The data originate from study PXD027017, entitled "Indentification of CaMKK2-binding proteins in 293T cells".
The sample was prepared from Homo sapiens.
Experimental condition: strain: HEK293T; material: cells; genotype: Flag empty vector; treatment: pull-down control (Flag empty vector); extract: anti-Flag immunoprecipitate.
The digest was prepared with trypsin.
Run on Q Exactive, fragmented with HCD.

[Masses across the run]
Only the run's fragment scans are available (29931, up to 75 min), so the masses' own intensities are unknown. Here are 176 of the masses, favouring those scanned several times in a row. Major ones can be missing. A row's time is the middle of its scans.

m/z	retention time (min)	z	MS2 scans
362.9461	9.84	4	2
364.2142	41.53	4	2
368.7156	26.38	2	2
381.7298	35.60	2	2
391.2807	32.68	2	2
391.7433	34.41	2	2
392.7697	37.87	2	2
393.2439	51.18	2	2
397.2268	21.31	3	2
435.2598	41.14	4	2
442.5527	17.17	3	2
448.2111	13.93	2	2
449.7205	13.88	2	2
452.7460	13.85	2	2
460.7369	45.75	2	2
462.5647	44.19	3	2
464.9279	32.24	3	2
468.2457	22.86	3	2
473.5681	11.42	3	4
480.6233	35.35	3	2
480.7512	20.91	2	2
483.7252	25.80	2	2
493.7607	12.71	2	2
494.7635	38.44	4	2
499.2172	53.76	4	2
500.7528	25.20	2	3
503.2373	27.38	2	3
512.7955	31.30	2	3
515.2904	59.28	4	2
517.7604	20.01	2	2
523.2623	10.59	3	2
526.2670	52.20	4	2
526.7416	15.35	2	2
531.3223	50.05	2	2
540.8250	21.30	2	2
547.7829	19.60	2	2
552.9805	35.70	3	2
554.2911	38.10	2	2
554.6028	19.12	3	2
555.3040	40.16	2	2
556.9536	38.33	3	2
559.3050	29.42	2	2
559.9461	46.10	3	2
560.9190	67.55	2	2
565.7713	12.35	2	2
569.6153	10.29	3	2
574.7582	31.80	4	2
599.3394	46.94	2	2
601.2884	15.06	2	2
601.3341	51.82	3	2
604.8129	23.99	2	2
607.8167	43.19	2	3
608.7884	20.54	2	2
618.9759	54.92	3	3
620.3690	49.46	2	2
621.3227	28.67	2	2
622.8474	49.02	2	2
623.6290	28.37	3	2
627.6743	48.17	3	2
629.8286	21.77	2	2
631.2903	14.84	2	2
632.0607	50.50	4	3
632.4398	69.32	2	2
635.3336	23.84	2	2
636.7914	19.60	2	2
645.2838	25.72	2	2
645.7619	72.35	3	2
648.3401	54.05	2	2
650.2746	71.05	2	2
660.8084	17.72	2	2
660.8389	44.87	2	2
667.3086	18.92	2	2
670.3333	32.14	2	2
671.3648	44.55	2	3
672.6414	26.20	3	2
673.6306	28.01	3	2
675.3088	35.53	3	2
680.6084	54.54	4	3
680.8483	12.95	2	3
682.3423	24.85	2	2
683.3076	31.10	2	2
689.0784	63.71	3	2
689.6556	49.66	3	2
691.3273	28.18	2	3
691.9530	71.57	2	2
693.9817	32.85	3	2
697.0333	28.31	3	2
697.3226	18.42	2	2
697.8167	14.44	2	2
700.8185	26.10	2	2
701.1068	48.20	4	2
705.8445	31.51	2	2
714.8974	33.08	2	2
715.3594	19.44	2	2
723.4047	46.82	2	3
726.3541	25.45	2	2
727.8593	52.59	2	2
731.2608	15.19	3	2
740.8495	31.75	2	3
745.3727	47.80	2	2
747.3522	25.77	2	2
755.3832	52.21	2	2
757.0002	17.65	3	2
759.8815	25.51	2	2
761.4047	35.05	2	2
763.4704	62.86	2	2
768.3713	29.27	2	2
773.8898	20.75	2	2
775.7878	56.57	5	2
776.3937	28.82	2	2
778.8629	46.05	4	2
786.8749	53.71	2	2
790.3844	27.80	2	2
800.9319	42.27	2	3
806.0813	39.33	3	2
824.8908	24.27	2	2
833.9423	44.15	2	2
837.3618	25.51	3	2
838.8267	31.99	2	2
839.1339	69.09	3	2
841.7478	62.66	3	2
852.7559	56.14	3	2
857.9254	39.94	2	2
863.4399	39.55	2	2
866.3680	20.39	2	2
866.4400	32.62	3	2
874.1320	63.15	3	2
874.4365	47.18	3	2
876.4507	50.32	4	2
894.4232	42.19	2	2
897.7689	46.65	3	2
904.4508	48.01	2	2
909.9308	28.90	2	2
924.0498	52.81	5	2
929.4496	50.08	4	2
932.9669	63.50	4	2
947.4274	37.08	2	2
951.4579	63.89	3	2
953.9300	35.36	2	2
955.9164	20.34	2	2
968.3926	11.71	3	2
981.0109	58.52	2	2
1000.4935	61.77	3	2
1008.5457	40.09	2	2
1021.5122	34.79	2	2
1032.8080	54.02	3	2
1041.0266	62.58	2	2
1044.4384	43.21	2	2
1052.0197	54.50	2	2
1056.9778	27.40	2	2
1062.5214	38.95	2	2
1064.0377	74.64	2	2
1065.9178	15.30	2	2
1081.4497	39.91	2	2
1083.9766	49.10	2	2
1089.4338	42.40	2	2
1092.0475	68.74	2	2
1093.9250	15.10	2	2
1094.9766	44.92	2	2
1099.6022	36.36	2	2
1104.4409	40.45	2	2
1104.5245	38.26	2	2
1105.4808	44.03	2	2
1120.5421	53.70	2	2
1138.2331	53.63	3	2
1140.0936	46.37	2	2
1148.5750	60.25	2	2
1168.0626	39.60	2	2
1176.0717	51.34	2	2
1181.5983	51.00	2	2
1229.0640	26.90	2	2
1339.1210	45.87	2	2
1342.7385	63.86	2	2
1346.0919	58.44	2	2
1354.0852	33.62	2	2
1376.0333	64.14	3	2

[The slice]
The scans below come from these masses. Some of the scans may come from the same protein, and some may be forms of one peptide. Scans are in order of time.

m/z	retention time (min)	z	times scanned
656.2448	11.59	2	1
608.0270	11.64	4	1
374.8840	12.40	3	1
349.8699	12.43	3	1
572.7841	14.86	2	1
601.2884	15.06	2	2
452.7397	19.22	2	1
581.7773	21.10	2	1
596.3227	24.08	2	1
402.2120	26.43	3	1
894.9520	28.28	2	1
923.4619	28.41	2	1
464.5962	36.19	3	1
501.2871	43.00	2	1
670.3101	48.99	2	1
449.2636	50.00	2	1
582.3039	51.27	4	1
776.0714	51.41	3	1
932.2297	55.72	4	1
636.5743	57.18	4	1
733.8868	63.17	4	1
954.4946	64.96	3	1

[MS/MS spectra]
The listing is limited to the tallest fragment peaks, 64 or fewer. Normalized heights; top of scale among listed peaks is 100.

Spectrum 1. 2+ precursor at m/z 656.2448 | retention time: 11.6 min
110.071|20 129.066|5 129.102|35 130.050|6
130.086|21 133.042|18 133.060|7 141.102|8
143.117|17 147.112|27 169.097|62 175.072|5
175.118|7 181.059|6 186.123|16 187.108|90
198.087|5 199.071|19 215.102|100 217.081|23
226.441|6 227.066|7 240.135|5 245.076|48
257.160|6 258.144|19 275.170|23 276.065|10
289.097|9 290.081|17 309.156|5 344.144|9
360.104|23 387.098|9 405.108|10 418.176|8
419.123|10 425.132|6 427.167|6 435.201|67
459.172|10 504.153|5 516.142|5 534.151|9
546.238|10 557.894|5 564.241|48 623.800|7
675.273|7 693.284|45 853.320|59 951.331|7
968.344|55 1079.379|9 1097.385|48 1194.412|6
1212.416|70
Best hit: VDEDC(+57.02)EEC(+57.02)QK, probability 99%
Source protein: Up-regulator of cell proliferation (URGCP, Q8TCY9)
Assigned peaks:
- y1, 147.112
- y2, 275.170
- y3, 435.201
- y4, 564.241
- y5, 693.284
- y6, 853.320
- y6++, 427.167
- y7, 968.344
- y8, 1097.385
- y9, 1212.416
- b2, 215.102
- b3, 344.144
- b4, 459.172
- y1-H2O, 129.102
- y1-NH3, 130.086
- y2-H2O, 257.160
- y2-NH3, 258.144
- y3-NH3, 418.176
- y4-H2O, 546.238
- y5-H2O, 675.273
- y8-H2O, 1079.379
- y9-H2O, 1194.412
- a2, 187.108
- int. DE-CO, 217.081
- int. DE-H2O, 227.066
- int. DE, 245.076
- int. DC(+57.02), 276.065
- int. C(+57.02)Q, 289.097
- int. C(+57.02)E, 290.081
- int. DED, 360.104
- int. EDC(+57.02)-H2O, 387.098
- int. EDC(+57.02), 405.108
- int. C(+57.02)EE, 419.123
- int. EDC(+57.02)E, 534.151
- imm(C(cam)), 133.042

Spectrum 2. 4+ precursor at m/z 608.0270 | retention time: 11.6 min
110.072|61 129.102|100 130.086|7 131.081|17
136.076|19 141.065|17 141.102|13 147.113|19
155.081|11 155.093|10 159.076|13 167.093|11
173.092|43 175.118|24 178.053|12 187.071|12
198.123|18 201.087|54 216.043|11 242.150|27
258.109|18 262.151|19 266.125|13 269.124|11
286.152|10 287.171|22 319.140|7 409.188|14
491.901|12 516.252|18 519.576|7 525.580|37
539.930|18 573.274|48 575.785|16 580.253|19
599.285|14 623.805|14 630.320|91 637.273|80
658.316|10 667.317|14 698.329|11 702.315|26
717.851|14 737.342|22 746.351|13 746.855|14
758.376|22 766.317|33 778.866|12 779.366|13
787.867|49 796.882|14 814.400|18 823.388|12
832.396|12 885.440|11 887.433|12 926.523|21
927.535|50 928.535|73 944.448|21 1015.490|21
Best hit: ERPSGSSLHTHGSTGTAEGGNM(+15.99)SR, probability 99%
Source protein: BTB/POZ domain-containing protein KCTD15 (KCTD15, Q96SI1)
Assigned peaks:
- y1, 175.118
- y2, 262.151
- y3, 409.188
- y5, 580.253
- y6, 637.273
- y6++, 319.140
- y7, 766.317
- b2, 286.152
- b8, 814.400
- b12++, 623.805
- b13++, 667.317
- b14++, 717.851
- b15++, 746.351
- b16++, 796.882
- b17++, 832.396
- y5-CH4SO, 516.252
- y6-CH4SO, 573.274
- y7-CH4SO, 702.315
- b2-NH3, 269.124
- b13-H2O++, 658.316
- b15-H2O++, 737.342
- b16-H2O++, 787.867
- b17-H2O++, 823.388
- int. AEG, 258.109
- imm(H), 110.072
- b15++ M+1, 746.855

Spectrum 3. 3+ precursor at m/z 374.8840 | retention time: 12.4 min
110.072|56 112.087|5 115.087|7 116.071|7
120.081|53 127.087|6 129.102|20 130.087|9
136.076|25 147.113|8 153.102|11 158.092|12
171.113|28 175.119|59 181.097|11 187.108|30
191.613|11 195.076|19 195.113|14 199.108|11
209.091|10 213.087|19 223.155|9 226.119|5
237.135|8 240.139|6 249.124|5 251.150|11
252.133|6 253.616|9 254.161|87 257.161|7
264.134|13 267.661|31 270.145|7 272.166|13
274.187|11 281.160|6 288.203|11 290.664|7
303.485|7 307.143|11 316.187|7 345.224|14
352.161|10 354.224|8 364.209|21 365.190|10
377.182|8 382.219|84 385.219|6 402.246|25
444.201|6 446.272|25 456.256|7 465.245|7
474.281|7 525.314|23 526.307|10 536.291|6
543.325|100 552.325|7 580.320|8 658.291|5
Best hit: RPQPTPTAVR, probability 99%
Source protein: BTB/POZ domain-containing protein KCTD15 (KCTD15, Q96SI1)
Assigned peaks:
- y1, 175.119
- y2, 274.187
- y3, 345.224
- y4, 446.272
- y5, 543.325
- y5++, 272.166
- b2, 254.161
- b3, 382.219
- b3++, 191.613
- b4++, 240.139
- b5, 580.320
- b5++, 290.664
- y1-NH3, 158.092
- y2-NH3, 257.161
- y5-H2O, 525.314
- b2-NH3, 237.135
- b3-H2O, 364.209
- b3-NH3, 365.190
- a3, 354.224
- a5, 552.325
- int. AV, 171.113
- int. PT-H2O, 181.097
- int. PT, 199.108
- int. PQ, 226.119
- int. PTA-H2O, 252.133
- int. PTA, 270.145
- imm(R-NH3), 112.087

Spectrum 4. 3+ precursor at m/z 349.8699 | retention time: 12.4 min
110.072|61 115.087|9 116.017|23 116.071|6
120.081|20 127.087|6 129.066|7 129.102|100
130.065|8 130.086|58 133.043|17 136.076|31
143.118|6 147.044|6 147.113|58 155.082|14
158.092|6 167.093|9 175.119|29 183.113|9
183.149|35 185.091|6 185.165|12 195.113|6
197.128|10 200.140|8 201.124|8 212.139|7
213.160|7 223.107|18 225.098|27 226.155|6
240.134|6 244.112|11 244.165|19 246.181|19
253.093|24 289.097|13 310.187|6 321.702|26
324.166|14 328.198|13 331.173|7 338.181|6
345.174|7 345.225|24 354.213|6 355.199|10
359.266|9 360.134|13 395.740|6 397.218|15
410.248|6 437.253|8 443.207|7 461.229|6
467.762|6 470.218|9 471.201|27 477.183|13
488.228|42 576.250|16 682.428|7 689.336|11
Best hit: IDHSHVLVK, probability 99%
Source protein: Up-regulator of cell proliferation (URGCP, Q8TCY9)
Assigned peaks:
- y1, 147.113
- y2, 246.181
- y3, 359.266
- y6, 682.428
- y7++, 410.248
- y8++, 467.762
- b6, 689.336
- b6++, 345.174
- y1-H2O, 129.102
- y1-NH3, 130.086
- a2, 201.124
- a3, 338.181
- int. SHV, 324.166
- int. SHVL, 437.253
- int. HSHV, 461.229
- int. DHSH, 477.183
- imm(H), 110.072

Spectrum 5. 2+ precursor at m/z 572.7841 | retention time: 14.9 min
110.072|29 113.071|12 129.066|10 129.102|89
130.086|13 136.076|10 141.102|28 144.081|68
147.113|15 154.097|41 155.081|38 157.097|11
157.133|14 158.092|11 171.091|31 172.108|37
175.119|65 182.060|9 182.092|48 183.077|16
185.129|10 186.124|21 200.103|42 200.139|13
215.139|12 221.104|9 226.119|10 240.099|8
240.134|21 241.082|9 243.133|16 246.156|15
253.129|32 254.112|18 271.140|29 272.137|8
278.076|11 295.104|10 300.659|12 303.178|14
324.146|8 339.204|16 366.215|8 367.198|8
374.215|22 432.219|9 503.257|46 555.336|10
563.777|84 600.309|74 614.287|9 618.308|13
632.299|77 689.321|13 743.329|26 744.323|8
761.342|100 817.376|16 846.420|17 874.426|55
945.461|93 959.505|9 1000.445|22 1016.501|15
Best hit: QAALEEEQAR, probability 99%
Source protein: Phosphatidylinositol-binding clathrin assembly protein (PICALM, Q13492)
Assigned peaks:
- y1, 175.119
- y2, 246.156
- y3, 374.215
- y4, 503.257
- y5, 632.299
- y6, 761.342
- y7, 874.426
- y8, 945.461
- y9, 1016.501
- b2, 200.103
- b3, 271.140
- y1-NH3, 158.092
- y5-H2O, 614.287
- y6-H2O, 743.329
- b2-H2O, 182.092
- b2-NH3, 183.077
- b3-H2O, 253.129
- b3-NH3, 254.112
- b4-H2O, 366.215
- b4-NH3, 367.198
- a2, 172.108
- precursor-H2O++, 563.777
- int. AL-CO, 157.133
- int. AL, 185.129
- int. LE-CO, 215.139
- int. LE, 243.133

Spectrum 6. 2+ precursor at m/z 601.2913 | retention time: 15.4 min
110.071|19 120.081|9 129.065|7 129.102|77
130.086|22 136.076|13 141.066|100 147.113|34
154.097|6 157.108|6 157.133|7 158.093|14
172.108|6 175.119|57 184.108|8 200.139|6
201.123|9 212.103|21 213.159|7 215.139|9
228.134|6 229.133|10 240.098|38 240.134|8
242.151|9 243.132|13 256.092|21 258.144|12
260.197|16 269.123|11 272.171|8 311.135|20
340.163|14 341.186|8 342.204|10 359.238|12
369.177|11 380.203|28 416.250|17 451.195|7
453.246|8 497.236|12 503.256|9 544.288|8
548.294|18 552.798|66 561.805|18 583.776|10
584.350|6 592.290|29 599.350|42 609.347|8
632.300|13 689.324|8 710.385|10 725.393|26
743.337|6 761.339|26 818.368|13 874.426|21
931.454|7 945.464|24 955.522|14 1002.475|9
Best hit: (+57.02)-QAALEEEQAR, probability 25%
Source protein: Phosphatidylinositol-binding clathrin assembly protein (PICALM, Q13492), if the peptide is right
Assigned peaks:
- y1, 175.119
- y4, 503.256
- y5, 632.300
- y6, 761.339
- y7, 874.426
- y8, 945.464
- y1-H2O, 157.108
- y6-H2O, 743.337
- b2-NH3, 240.098
- b3-NH3, 311.135
- a1, 158.093
- precursor-H2O++, 592.290

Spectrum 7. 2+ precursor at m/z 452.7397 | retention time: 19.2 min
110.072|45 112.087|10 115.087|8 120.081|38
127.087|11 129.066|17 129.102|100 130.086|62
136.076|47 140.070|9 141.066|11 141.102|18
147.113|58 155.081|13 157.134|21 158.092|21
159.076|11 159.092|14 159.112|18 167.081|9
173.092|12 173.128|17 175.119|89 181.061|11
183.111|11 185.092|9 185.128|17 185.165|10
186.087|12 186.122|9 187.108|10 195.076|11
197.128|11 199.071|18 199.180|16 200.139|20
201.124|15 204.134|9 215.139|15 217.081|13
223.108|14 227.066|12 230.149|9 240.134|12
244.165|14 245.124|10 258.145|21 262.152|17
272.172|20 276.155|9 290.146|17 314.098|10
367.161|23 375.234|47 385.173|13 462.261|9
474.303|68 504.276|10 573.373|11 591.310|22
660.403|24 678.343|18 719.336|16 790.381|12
Best hit: EDSVVLSR, probability 99%
Source protein: Up-regulator of cell proliferation (URGCP, Q8TCY9)
Assigned peaks:
- y1, 175.119
- y2, 262.152
- y3, 375.234
- y4, 474.303
- y5, 573.373
- y6, 660.403
- y1-NH3, 158.092
- y2-NH3, 245.124
- b2-H2O, 227.066
- b3-H2O, 314.098
- a2, 217.081
- imm(R-NH3), 112.087

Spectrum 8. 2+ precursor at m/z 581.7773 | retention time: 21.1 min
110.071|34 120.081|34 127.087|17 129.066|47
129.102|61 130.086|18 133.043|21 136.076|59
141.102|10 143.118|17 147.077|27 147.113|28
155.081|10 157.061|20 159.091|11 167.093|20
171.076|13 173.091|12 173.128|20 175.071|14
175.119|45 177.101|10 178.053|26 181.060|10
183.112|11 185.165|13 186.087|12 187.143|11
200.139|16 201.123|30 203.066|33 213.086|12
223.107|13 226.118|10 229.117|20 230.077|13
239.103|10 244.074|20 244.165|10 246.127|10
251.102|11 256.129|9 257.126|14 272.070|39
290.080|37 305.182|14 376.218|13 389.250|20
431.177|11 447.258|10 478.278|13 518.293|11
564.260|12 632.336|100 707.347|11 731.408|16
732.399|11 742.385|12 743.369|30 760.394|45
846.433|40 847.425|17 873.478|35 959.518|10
Best hit: EC(+57.02)IQGADTIR, probability 99%
Source protein: Cryptochrome-1 (CRY1, Q16526)
Assigned peaks:
- y1, 175.119
- y3, 389.250
- y6, 632.336
- y7, 760.394
- y8, 873.478
- b2, 290.080
- y7-H2O, 742.385
- y7-NH3, 743.369
- b2-H2O, 272.070
- int. QGA, 257.126
- imm(C(cam)), 133.043

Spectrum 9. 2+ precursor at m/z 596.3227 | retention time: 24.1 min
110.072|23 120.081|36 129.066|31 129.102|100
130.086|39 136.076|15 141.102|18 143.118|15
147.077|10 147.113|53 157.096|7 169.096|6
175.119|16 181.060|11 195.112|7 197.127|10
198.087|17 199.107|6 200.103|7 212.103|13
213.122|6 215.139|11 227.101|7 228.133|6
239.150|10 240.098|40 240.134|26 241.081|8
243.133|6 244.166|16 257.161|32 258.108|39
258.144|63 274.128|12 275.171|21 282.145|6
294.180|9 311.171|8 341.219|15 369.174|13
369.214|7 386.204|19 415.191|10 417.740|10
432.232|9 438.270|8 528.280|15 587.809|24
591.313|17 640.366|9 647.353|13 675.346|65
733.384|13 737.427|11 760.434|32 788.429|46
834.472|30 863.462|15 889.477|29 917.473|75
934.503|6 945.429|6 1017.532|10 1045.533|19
Best hit: REELFIEQK, probability 99%
Source protein: U3 small nucleolar RNA-associated protein NOL7 (NOL7, Q9UMY1)
Assigned peaks:
- y1, 147.113
- y2, 275.171
- b3, 415.191
- b4, 528.280
- b5, 675.346
- b6, 788.429
- b7, 917.473
- b8, 1045.533
- y1-H2O, 129.102
- y1-NH3, 130.086
- y2-H2O, 257.161
- y2-NH3, 258.144
- y3-H2O, 386.204
- y8-H2O, 1017.532
- a5, 647.353
- a6, 760.434
- a7, 889.477
- precursor-NH3++, 587.809
- int. EL-CO, 215.139
- int. EQ-H2O, 240.098
- int. EL, 243.133
- int. EQ, 258.108
- imm(F), 120.081

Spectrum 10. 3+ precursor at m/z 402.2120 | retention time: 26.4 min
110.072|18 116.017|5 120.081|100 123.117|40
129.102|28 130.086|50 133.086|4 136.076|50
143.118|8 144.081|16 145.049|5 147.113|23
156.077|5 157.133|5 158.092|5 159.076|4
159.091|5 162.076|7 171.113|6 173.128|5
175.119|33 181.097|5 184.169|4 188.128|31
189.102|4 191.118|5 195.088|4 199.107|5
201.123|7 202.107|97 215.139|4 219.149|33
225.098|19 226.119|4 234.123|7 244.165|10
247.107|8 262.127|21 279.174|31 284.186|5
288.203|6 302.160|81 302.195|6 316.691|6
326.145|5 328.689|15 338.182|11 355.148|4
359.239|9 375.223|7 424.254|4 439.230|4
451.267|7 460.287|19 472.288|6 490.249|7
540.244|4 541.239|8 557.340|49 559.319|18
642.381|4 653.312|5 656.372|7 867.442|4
Best hit: ISHTLYDLDK, probability 99%
Source protein: Cryptochrome-1 (CRY1, Q16526)
Assigned peaks:
- y1, 147.113
- y3, 375.223
- y4, 490.249
- y5, 653.312
- y7, 867.442
- b2, 201.123
- b3, 338.182
- b4, 439.230
- y1-H2O, 129.102
- y1-NH3, 130.086
- a2, 173.128
- imm(H), 110.072
- imm(Y), 136.076

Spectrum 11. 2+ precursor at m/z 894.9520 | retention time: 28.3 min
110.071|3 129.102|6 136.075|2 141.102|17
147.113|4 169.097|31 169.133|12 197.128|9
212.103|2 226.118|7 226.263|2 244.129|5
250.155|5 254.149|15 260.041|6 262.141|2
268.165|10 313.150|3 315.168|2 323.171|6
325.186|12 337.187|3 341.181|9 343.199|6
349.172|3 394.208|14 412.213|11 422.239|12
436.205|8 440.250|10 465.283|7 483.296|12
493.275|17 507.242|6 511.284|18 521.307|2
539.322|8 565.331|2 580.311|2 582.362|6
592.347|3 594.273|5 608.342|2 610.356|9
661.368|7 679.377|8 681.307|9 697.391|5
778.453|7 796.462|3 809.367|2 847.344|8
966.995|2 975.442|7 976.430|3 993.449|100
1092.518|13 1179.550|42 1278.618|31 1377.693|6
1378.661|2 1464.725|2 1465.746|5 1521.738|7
Best hit: APVGSVVSVPSQSSASSDK, probability 99%
Source protein: Arf-GAP domain and FG repeat-containing protein 1 (AGFG1, P52594)
Assigned peaks:
- y1, 147.113
- y2, 262.141
- y3, 349.172
- y4, 436.205
- y5, 507.242
- y6, 594.273
- y7, 681.307
- y8, 809.367
- y10, 993.449
- y11, 1092.518
- y12, 1179.550
- y13, 1278.618
- y14, 1377.693
- y15, 1464.725
- y16, 1521.738
- b2, 169.097
- b3, 268.165
- b4, 325.186
- b6, 511.284
- b7, 610.356
- b8, 697.391
- b9, 796.462
- y1-H2O, 129.102
- y2-H2O, 244.129
- y10-H2O, 975.442
- y10-NH3, 976.430
- b3-H2O, 250.155
- b5-H2O, 394.208
- b6-H2O, 493.275
- b7-H2O, 592.347
- b8-H2O, 679.377
- b9-H2O, 778.453
- a2, 141.102
- a6, 483.296
- a7, 582.362
- int. PV-CO, 169.133
- int. PV, 197.128
- int. PVG, 254.149
- int. PSQ, 313.150
- int. PVGS, 341.181
- int. VGSV, 343.199
- int. PVGSV, 440.250
- int. PVGSVV, 539.322

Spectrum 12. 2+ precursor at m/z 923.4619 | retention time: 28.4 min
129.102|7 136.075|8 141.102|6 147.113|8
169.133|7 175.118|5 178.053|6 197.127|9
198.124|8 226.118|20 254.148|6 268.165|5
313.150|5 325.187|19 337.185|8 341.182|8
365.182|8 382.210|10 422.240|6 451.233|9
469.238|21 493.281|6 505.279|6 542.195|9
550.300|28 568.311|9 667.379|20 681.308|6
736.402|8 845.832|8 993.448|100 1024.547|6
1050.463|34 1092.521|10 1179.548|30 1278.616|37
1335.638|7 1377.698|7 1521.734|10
Relative to scan 11, the neutral mass is about 57.02 Da heavier. The peaks in common include scan 11's y1, y7, y10, y11, y12, y13, y14 and y16. Moved by the same mass: scan 11's b2 to 226.118, b3 to 325.187, b4 to 382.210, b6 to 568.311, b7 to 667.379.
Best hit: (+57.02)-APVGSVVSVPSQSSASSDK, probability 70%
Source protein: Arf-GAP domain and FG repeat-containing protein 1 (AGFG1, P52594), if the peptide is right
Assigned peaks:
- y1, 147.113
- y7, 681.308
- y10, 993.448
- y11, 1092.521
- y12, 1179.548
- y13, 1278.616
- y14, 1377.698
- y16, 1521.734
- b2, 226.118
- b3, 325.187
- b4, 382.210
- b5, 469.238
- b6, 568.311
- b7, 667.379
- y1-H2O, 129.102
- b5-H2O, 451.233
- b6-H2O, 550.300
- b8-H2O, 736.402
- a2, 198.124
- int. PV-CO, 169.133
- int. PV, 197.127
- int. PVG, 254.148
- int. PSQ, 313.150
- int. PVGS, 341.182

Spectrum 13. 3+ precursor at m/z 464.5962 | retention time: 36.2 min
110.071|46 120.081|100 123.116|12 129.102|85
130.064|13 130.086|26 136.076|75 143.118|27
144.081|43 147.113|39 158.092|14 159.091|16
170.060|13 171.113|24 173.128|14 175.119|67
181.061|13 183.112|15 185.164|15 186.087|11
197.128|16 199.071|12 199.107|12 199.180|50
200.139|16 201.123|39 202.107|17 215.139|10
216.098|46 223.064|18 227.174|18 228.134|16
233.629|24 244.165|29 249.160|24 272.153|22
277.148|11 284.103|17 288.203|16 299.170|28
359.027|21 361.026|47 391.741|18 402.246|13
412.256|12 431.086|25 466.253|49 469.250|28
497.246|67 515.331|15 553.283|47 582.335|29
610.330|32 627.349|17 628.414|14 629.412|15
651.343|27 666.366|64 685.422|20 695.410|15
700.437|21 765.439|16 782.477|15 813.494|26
Best hit: SQLLNAVLSPGHR, probability 99%
Source protein: Up-regulator of cell proliferation (URGCP, Q8TCY9)
Assigned peaks:
- y1, 175.119
- y4, 466.253
- y4++, 233.629
- y5, 553.283
- y5++, 277.148
- y6, 666.366
- y7, 765.439
- b2, 216.098
- b6, 627.349
- y1-NH3, 158.092
- b2-NH3, 199.071
- int. LNA, 299.170
- int. LLNA, 412.256
- imm(H), 110.071

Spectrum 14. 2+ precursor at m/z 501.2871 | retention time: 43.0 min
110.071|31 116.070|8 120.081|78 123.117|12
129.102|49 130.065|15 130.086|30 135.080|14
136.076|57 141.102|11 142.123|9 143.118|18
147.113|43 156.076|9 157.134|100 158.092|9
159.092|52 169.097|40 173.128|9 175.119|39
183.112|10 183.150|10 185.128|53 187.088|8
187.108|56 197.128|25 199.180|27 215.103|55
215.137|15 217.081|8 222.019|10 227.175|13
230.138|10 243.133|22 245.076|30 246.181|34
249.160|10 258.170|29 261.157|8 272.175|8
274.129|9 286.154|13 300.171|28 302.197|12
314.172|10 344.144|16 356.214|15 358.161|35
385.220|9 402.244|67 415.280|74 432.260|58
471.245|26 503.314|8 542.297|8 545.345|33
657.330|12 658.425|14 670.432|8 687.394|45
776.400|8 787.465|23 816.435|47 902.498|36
Best hit: VDEIIWVK, probability 99%
Source protein: N(6)-adenosine-methyltransferase catalytic subunit METTL3 (METTL3, Q86U44)
Assigned peaks:
- y1, 147.113
- y2, 246.181
- y3, 432.260
- y4, 545.345
- y5, 658.425
- y6, 787.465
- y7, 902.498
- b2, 215.103
- b3, 344.144
- y1-H2O, 129.102
- y1-NH3, 130.086
- a2, 187.108
- int. DEI, 358.161
- int. DEII, 471.245
- int. EIIW, 542.297
- imm(W), 159.092

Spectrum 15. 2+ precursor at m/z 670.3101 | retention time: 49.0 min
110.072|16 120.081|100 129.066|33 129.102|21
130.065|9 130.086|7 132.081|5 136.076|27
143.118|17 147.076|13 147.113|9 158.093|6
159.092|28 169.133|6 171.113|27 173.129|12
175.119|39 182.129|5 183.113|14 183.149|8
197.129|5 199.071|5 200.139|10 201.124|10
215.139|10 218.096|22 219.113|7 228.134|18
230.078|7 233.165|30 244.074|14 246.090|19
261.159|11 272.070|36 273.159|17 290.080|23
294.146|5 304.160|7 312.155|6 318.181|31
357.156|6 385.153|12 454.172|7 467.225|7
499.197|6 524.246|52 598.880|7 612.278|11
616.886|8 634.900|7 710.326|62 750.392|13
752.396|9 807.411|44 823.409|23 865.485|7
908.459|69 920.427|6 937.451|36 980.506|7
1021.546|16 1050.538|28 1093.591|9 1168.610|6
Best hit: EC(+57.02)LNLWGYER, probability 99%
Source protein: N(6)-adenosine-methyltransferase catalytic subunit METTL3 (METTL3, Q86U44)
Assigned peaks:
- y1, 175.119
- y2, 304.160
- y3, 467.225
- y4, 524.246
- y5, 710.326
- y6, 823.409
- y7, 937.451
- y8, 1050.538
- b2, 290.080
- y1-NH3, 158.093
- y7-NH3, 920.427
- b2-H2O, 272.070
- b3-H2O, 385.153
- b4-H2O, 499.197
- b5-H2O, 612.278
- imm(Y), 136.076
- imm(W), 159.092

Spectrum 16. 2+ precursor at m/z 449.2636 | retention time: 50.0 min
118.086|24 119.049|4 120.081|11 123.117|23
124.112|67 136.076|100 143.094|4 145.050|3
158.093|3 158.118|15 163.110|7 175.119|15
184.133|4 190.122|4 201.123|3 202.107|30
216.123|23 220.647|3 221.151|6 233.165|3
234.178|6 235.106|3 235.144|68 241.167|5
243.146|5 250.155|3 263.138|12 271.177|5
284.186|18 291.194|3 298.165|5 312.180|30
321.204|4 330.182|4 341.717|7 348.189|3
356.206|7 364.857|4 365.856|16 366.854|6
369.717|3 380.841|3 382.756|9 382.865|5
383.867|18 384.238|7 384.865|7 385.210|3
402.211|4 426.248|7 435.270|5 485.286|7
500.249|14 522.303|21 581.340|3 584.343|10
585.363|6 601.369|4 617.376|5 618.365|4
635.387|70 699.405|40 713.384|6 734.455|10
Best hit: YVLSFLR, probability 99%
Source protein: BTB/POZ domain-containing protein KCTD15 (KCTD15, Q96SI1)
Assigned peaks:
- y1, 175.119
- y3, 435.270
- y4, 522.303
- y5, 635.387
- y6, 734.455
- b2, 263.138
- y1-NH3, 158.093
- y2-NH3, 271.177
- y5-H2O, 617.376
- y5-NH3, 618.365
- a2, 235.144
- int. LSF-H2O, 330.182
- int. LSF, 348.189
- imm(F), 120.081
- imm(Y), 136.076

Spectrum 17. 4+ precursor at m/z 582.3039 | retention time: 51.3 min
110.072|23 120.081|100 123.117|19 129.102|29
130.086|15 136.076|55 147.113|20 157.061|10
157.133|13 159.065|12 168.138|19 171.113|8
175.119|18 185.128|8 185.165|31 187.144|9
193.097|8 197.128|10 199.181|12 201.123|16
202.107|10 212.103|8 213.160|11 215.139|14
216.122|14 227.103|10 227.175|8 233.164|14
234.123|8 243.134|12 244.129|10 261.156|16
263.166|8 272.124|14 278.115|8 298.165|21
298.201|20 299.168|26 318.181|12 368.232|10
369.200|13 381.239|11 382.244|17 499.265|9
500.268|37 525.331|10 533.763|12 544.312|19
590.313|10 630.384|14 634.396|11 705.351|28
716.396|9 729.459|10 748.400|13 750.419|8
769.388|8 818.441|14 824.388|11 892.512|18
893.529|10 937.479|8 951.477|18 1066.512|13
Best hit: KHAASDVDLEIESLLNQQSTK, probability 90%
Source protein: N(6)-adenosine-methyltransferase catalytic subunit METTL3 (METTL3, Q86U44)
Assigned peaks:
- y1, 147.113
- y6, 705.351
- y7, 818.441
- b8, 824.388
- b9, 937.479
- b10, 1066.512
- b10++, 533.763
- b11++, 590.313
- y1-H2O, 129.102
- y1-NH3, 130.086
- y17-NH3++, 951.477
- imm(H), 110.072

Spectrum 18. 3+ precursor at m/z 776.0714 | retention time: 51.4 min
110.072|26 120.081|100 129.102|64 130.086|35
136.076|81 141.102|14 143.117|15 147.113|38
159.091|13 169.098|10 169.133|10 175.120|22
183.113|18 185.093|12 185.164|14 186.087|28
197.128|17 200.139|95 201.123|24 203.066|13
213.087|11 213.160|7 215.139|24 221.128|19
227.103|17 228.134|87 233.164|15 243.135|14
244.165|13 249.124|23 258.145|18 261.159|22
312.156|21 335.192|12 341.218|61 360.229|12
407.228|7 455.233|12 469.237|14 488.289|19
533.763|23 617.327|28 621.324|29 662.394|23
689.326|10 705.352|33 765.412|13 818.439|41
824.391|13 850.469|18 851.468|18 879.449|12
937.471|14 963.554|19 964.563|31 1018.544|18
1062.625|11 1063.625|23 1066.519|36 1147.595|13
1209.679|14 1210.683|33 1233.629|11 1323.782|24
Same neutral mass as scan 17, in a different charge state and at about the same time. The peaks in common include scan 17's b8, b9, b10, b10++, y1, y6 and y7.
Best hit: KHAASDVDLEIESLLNQQSTK, probability 90%
Source protein: N(6)-adenosine-methyltransferase catalytic subunit METTL3 (METTL3, Q86U44)
Assigned peaks:
- y1, 147.113
- y3, 335.192
- y6, 705.352
- y7, 818.439
- y9, 1018.544
- y10, 1147.595
- b8, 824.391
- b9, 937.471
- b9++, 469.237
- b10, 1066.519
- b10++, 533.763
- y1-H2O, 129.102
- y1-NH3, 130.086
- b13-H2O++, 689.326
- int. LLN, 341.218
- imm(H), 110.072

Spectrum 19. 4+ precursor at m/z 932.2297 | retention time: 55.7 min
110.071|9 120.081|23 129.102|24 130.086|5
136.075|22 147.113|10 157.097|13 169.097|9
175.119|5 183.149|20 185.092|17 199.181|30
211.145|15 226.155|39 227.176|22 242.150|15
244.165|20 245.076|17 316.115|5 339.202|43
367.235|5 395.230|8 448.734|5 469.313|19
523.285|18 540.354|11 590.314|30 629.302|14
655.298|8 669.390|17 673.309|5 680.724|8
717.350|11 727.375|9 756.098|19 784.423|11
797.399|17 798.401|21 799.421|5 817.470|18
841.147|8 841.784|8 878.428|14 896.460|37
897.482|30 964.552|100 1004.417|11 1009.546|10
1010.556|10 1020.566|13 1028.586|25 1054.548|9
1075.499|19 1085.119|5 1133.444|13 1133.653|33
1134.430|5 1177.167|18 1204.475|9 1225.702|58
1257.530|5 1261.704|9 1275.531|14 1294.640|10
Best hit: LLEDSDSEDEAAPSPLQPALRPNPTAILDEAPKPK picked at isotope +1, probability 99%
Source protein: Splicing factor YJU2 (YJU2, Q9BW85)
Assigned peaks:
- y1, 147.113
- y2, 244.165
- y4, 469.313
- y5, 540.354
- y6, 669.390
- y7, 784.423
- y18++, 964.552
- y19++, 1028.586
- y20++, 1085.119
- y21++, 1133.653
- y21+++, 756.098
- y22++, 1177.167
- y23++, 1225.702
- y23+++, 817.470
- y24+++, 841.147
- b2, 227.176
- b6, 673.309
- b9, 1004.417
- b10, 1133.444
- b11, 1204.475
- b12, 1275.531
- y1-H2O, 129.102
- y1-NH3, 130.086
- y2-H2O, 226.155
- y12-H2O, 1261.704
- b6-H2O, 655.298
- b12-H2O, 1257.530
- a2, 199.181
- int. PS-CO, 157.097
- int. AP, 169.097
- int. PL-CO, 183.149
- int. PS, 185.092
- int. PL, 211.145
- int. LQ, 242.150
- int. ED, 245.076
- int. DEA, 316.115
- int. PLQ, 339.202
- int. PSPL, 395.230
- int. PSPLQ, 523.285

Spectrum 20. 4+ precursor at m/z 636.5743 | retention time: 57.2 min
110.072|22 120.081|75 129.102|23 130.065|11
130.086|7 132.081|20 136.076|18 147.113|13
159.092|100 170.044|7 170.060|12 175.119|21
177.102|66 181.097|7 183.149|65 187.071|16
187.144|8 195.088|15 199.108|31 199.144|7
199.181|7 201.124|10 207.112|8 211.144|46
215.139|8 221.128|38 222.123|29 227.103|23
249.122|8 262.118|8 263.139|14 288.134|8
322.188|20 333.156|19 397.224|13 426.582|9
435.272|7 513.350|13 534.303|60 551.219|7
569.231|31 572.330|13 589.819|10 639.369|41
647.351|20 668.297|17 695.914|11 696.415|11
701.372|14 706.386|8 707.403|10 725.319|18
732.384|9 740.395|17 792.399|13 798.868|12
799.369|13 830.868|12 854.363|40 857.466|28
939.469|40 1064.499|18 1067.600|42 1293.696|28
Best hit: HGGTTDVGEPLWPEPLGVEHFLR, probability 99%
Source protein: Up-regulator of cell proliferation (URGCP, Q8TCY9)
Assigned peaks:
- y1, 175.119
- y3, 435.272
- y4, 572.330
- y5, 701.372
- y7, 857.466
- y9, 1067.600
- y9++, 534.303
- y11, 1293.696
- y11++, 647.351
- y12++, 740.395
- b2, 195.088
- b6, 569.231
- b7, 668.297
- b8, 725.319
- b9, 854.363
- b11, 1064.499
- y10-H2O++, 589.819
- b6-H2O, 551.219
- int. PL-CO, 183.149
- int. GE, 187.071
- int. EP-CO, 199.108
- int. PL, 211.144
- int. EP, 227.103
- int. PLW, 397.224
- imm(H), 110.072
- imm(F), 120.081
- imm(W), 159.092

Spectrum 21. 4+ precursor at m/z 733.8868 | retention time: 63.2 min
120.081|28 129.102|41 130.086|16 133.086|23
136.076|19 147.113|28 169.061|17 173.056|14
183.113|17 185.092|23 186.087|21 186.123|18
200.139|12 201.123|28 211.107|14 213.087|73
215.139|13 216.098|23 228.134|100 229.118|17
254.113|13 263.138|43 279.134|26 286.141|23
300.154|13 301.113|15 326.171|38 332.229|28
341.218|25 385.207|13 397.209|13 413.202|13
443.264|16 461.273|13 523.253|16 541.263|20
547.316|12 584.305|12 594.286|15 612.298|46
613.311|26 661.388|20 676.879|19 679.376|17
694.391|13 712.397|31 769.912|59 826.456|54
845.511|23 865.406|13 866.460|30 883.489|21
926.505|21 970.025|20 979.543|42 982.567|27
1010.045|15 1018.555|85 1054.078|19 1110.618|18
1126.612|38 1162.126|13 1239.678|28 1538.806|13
Best hit: GDIPDLSQAPSSLLDALEQHLASLEGKK, probability 99%
Source protein: Phosphatidylinositol-binding clathrin assembly protein (PICALM, Q13492)
Assigned peaks:
- y1, 147.113
- y3, 332.229
- y4, 461.273
- y6, 661.388
- y8, 845.511
- y9, 982.567
- y10, 1110.618
- y11, 1239.678
- y12++, 676.879
- y13++, 712.397
- y14, 1538.806
- y14++, 769.912
- y15++, 826.456
- y17++, 926.505
- y18++, 970.025
- y19++, 1018.555
- y19+++, 679.376
- y20++, 1054.078
- b2, 173.056
- b3, 286.141
- y1-H2O, 129.102
- y1-NH3, 130.086
- y4-H2O, 443.264
- y19-NH3++, 1010.045
- int. LDA, 300.154
- int. DIP, 326.171
- int. PSSL, 385.207
- int. PDLS, 413.202
- int. PDLSQ, 541.263
- int. PDLSQA, 612.298

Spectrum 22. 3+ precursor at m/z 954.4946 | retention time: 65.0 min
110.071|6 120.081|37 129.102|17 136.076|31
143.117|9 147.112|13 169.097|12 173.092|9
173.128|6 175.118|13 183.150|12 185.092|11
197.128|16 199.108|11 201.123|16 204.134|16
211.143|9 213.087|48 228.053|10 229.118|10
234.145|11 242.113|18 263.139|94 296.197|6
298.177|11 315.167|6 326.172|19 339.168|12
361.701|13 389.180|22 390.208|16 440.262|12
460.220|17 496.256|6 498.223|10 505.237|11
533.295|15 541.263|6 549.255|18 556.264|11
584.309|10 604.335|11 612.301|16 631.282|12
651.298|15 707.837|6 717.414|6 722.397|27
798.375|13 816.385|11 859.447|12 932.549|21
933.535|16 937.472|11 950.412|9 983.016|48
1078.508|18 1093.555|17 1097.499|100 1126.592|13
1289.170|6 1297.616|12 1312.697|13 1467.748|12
Best hit: GDIPDLSQAPSSLLD(+57.02)ALEQHLASLEGK, probability 20%; or GDIPDLSQAPSSLLDALEQH(+57.02)LASLEGK, probability 15%; or GDIPDLSQAPSSLLDALE(+57.02)QHLASLEGK, probability 5%
Too few site-determining ions to place the modification firmly.
Source protein: Phosphatidylinositol-binding clathrin assembly protein (PICALM, Q13492), if the peptide is right
Assigned peaks under the best match:
- y1, 147.112
- y2, 204.134
- y5, 533.295
- y6, 604.335
- y7, 717.414
- y13, 1467.748
- y18++, 983.016
- y24+++, 859.447
- b5, 498.223
- y1-H2O, 129.102
- y3-H2O, 315.167
- y10-H2O, 1093.555
- imm(H), 110.071

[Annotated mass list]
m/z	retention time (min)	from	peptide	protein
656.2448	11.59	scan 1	VDEDC(+57.02)EEC(+57.02)QK	URGCP
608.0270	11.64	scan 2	ERPSGSSLHTHGSTGTAEGGNM(+15.99)SR	KCTD15
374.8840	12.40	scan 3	RPQPTPTAVR	KCTD15
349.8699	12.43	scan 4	IDHSHVLVK	URGCP
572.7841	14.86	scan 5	QAALEEEQAR	PICALM
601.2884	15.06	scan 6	(+57.02)-QAALEEEQAR (only a guess)	PICALM, if the peptide is right
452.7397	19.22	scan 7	EDSVVLSR	URGCP
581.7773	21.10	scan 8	EC(+57.02)IQGADTIR	CRY1
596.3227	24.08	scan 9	REELFIEQK	NOL7
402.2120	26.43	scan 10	ISHTLYDLDK	CRY1
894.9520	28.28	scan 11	APVGSVVSVPSQSSASSDK	AGFG1
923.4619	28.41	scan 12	(+57.02)-APVGSVVSVPSQSSASSDK (uncertain)	AGFG1, if the peptide is right
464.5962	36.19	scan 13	SQLLNAVLSPGHR	URGCP
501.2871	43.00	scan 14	VDEIIWVK	METTL3
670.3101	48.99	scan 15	EC(+57.02)LNLWGYER	METTL3
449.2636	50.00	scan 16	YVLSFLR	KCTD15
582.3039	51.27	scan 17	KHAASDVDLEIESLLNQQSTK	METTL3
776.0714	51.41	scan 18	KHAASDVDLEIESLLNQQSTK	METTL3
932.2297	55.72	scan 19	LLEDSDSEDEAAPSPLQPALRPNPTAILDEAPKPK picked at isotope +1	YJU2
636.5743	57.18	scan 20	HGGTTDVGEPLWPEPLGVEHFLR	URGCP
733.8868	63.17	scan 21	GDIPDLSQAPSSLLDALEQHLASLEGKK	PICALM
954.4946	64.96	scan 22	GDIPDLSQAPSSLLD(+57.02)ALEQHLASLEGK (only a guess)	PICALM, if the peptide is right

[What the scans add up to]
- Scans 1, 4, 7, 13 and 20: 5 peptides of Up-regulator of cell proliferation (URGCP, Q8TCY9). These scans cover residues 252-259, 276-288, 410-418, 462-471 and 596-618 of its 931 residues.
- Scans 2, 3 and 16: 3 peptides of BTB/POZ domain-containing protein KCTD15 (KCTD15, Q96SI1). These scans cover residues 6-29, 112-118 and 267-276 of its 283 residues.
- Scans 5 and 21: 2 peptides of Phosphatidylinositol-binding clathrin assembly protein (PICALM, Q13492). These scans cover residues 262-289 and 325-334 of its 652 residues. Scans 6 and 22 may belong here too.
- Scans 8 and 10: 2 peptides of Cryptochrome-1 (CRY1, Q16526). These scans cover residues 23-32 and 128-137 of its 586 residues.
- Scans 14, 15, 17 and 18: 3 peptides of N(6)-adenosine-methyltransferase catalytic subunit METTL3 (METTL3, Q86U44). These scans cover residues 215-235 and 442-459 of its 580 residues.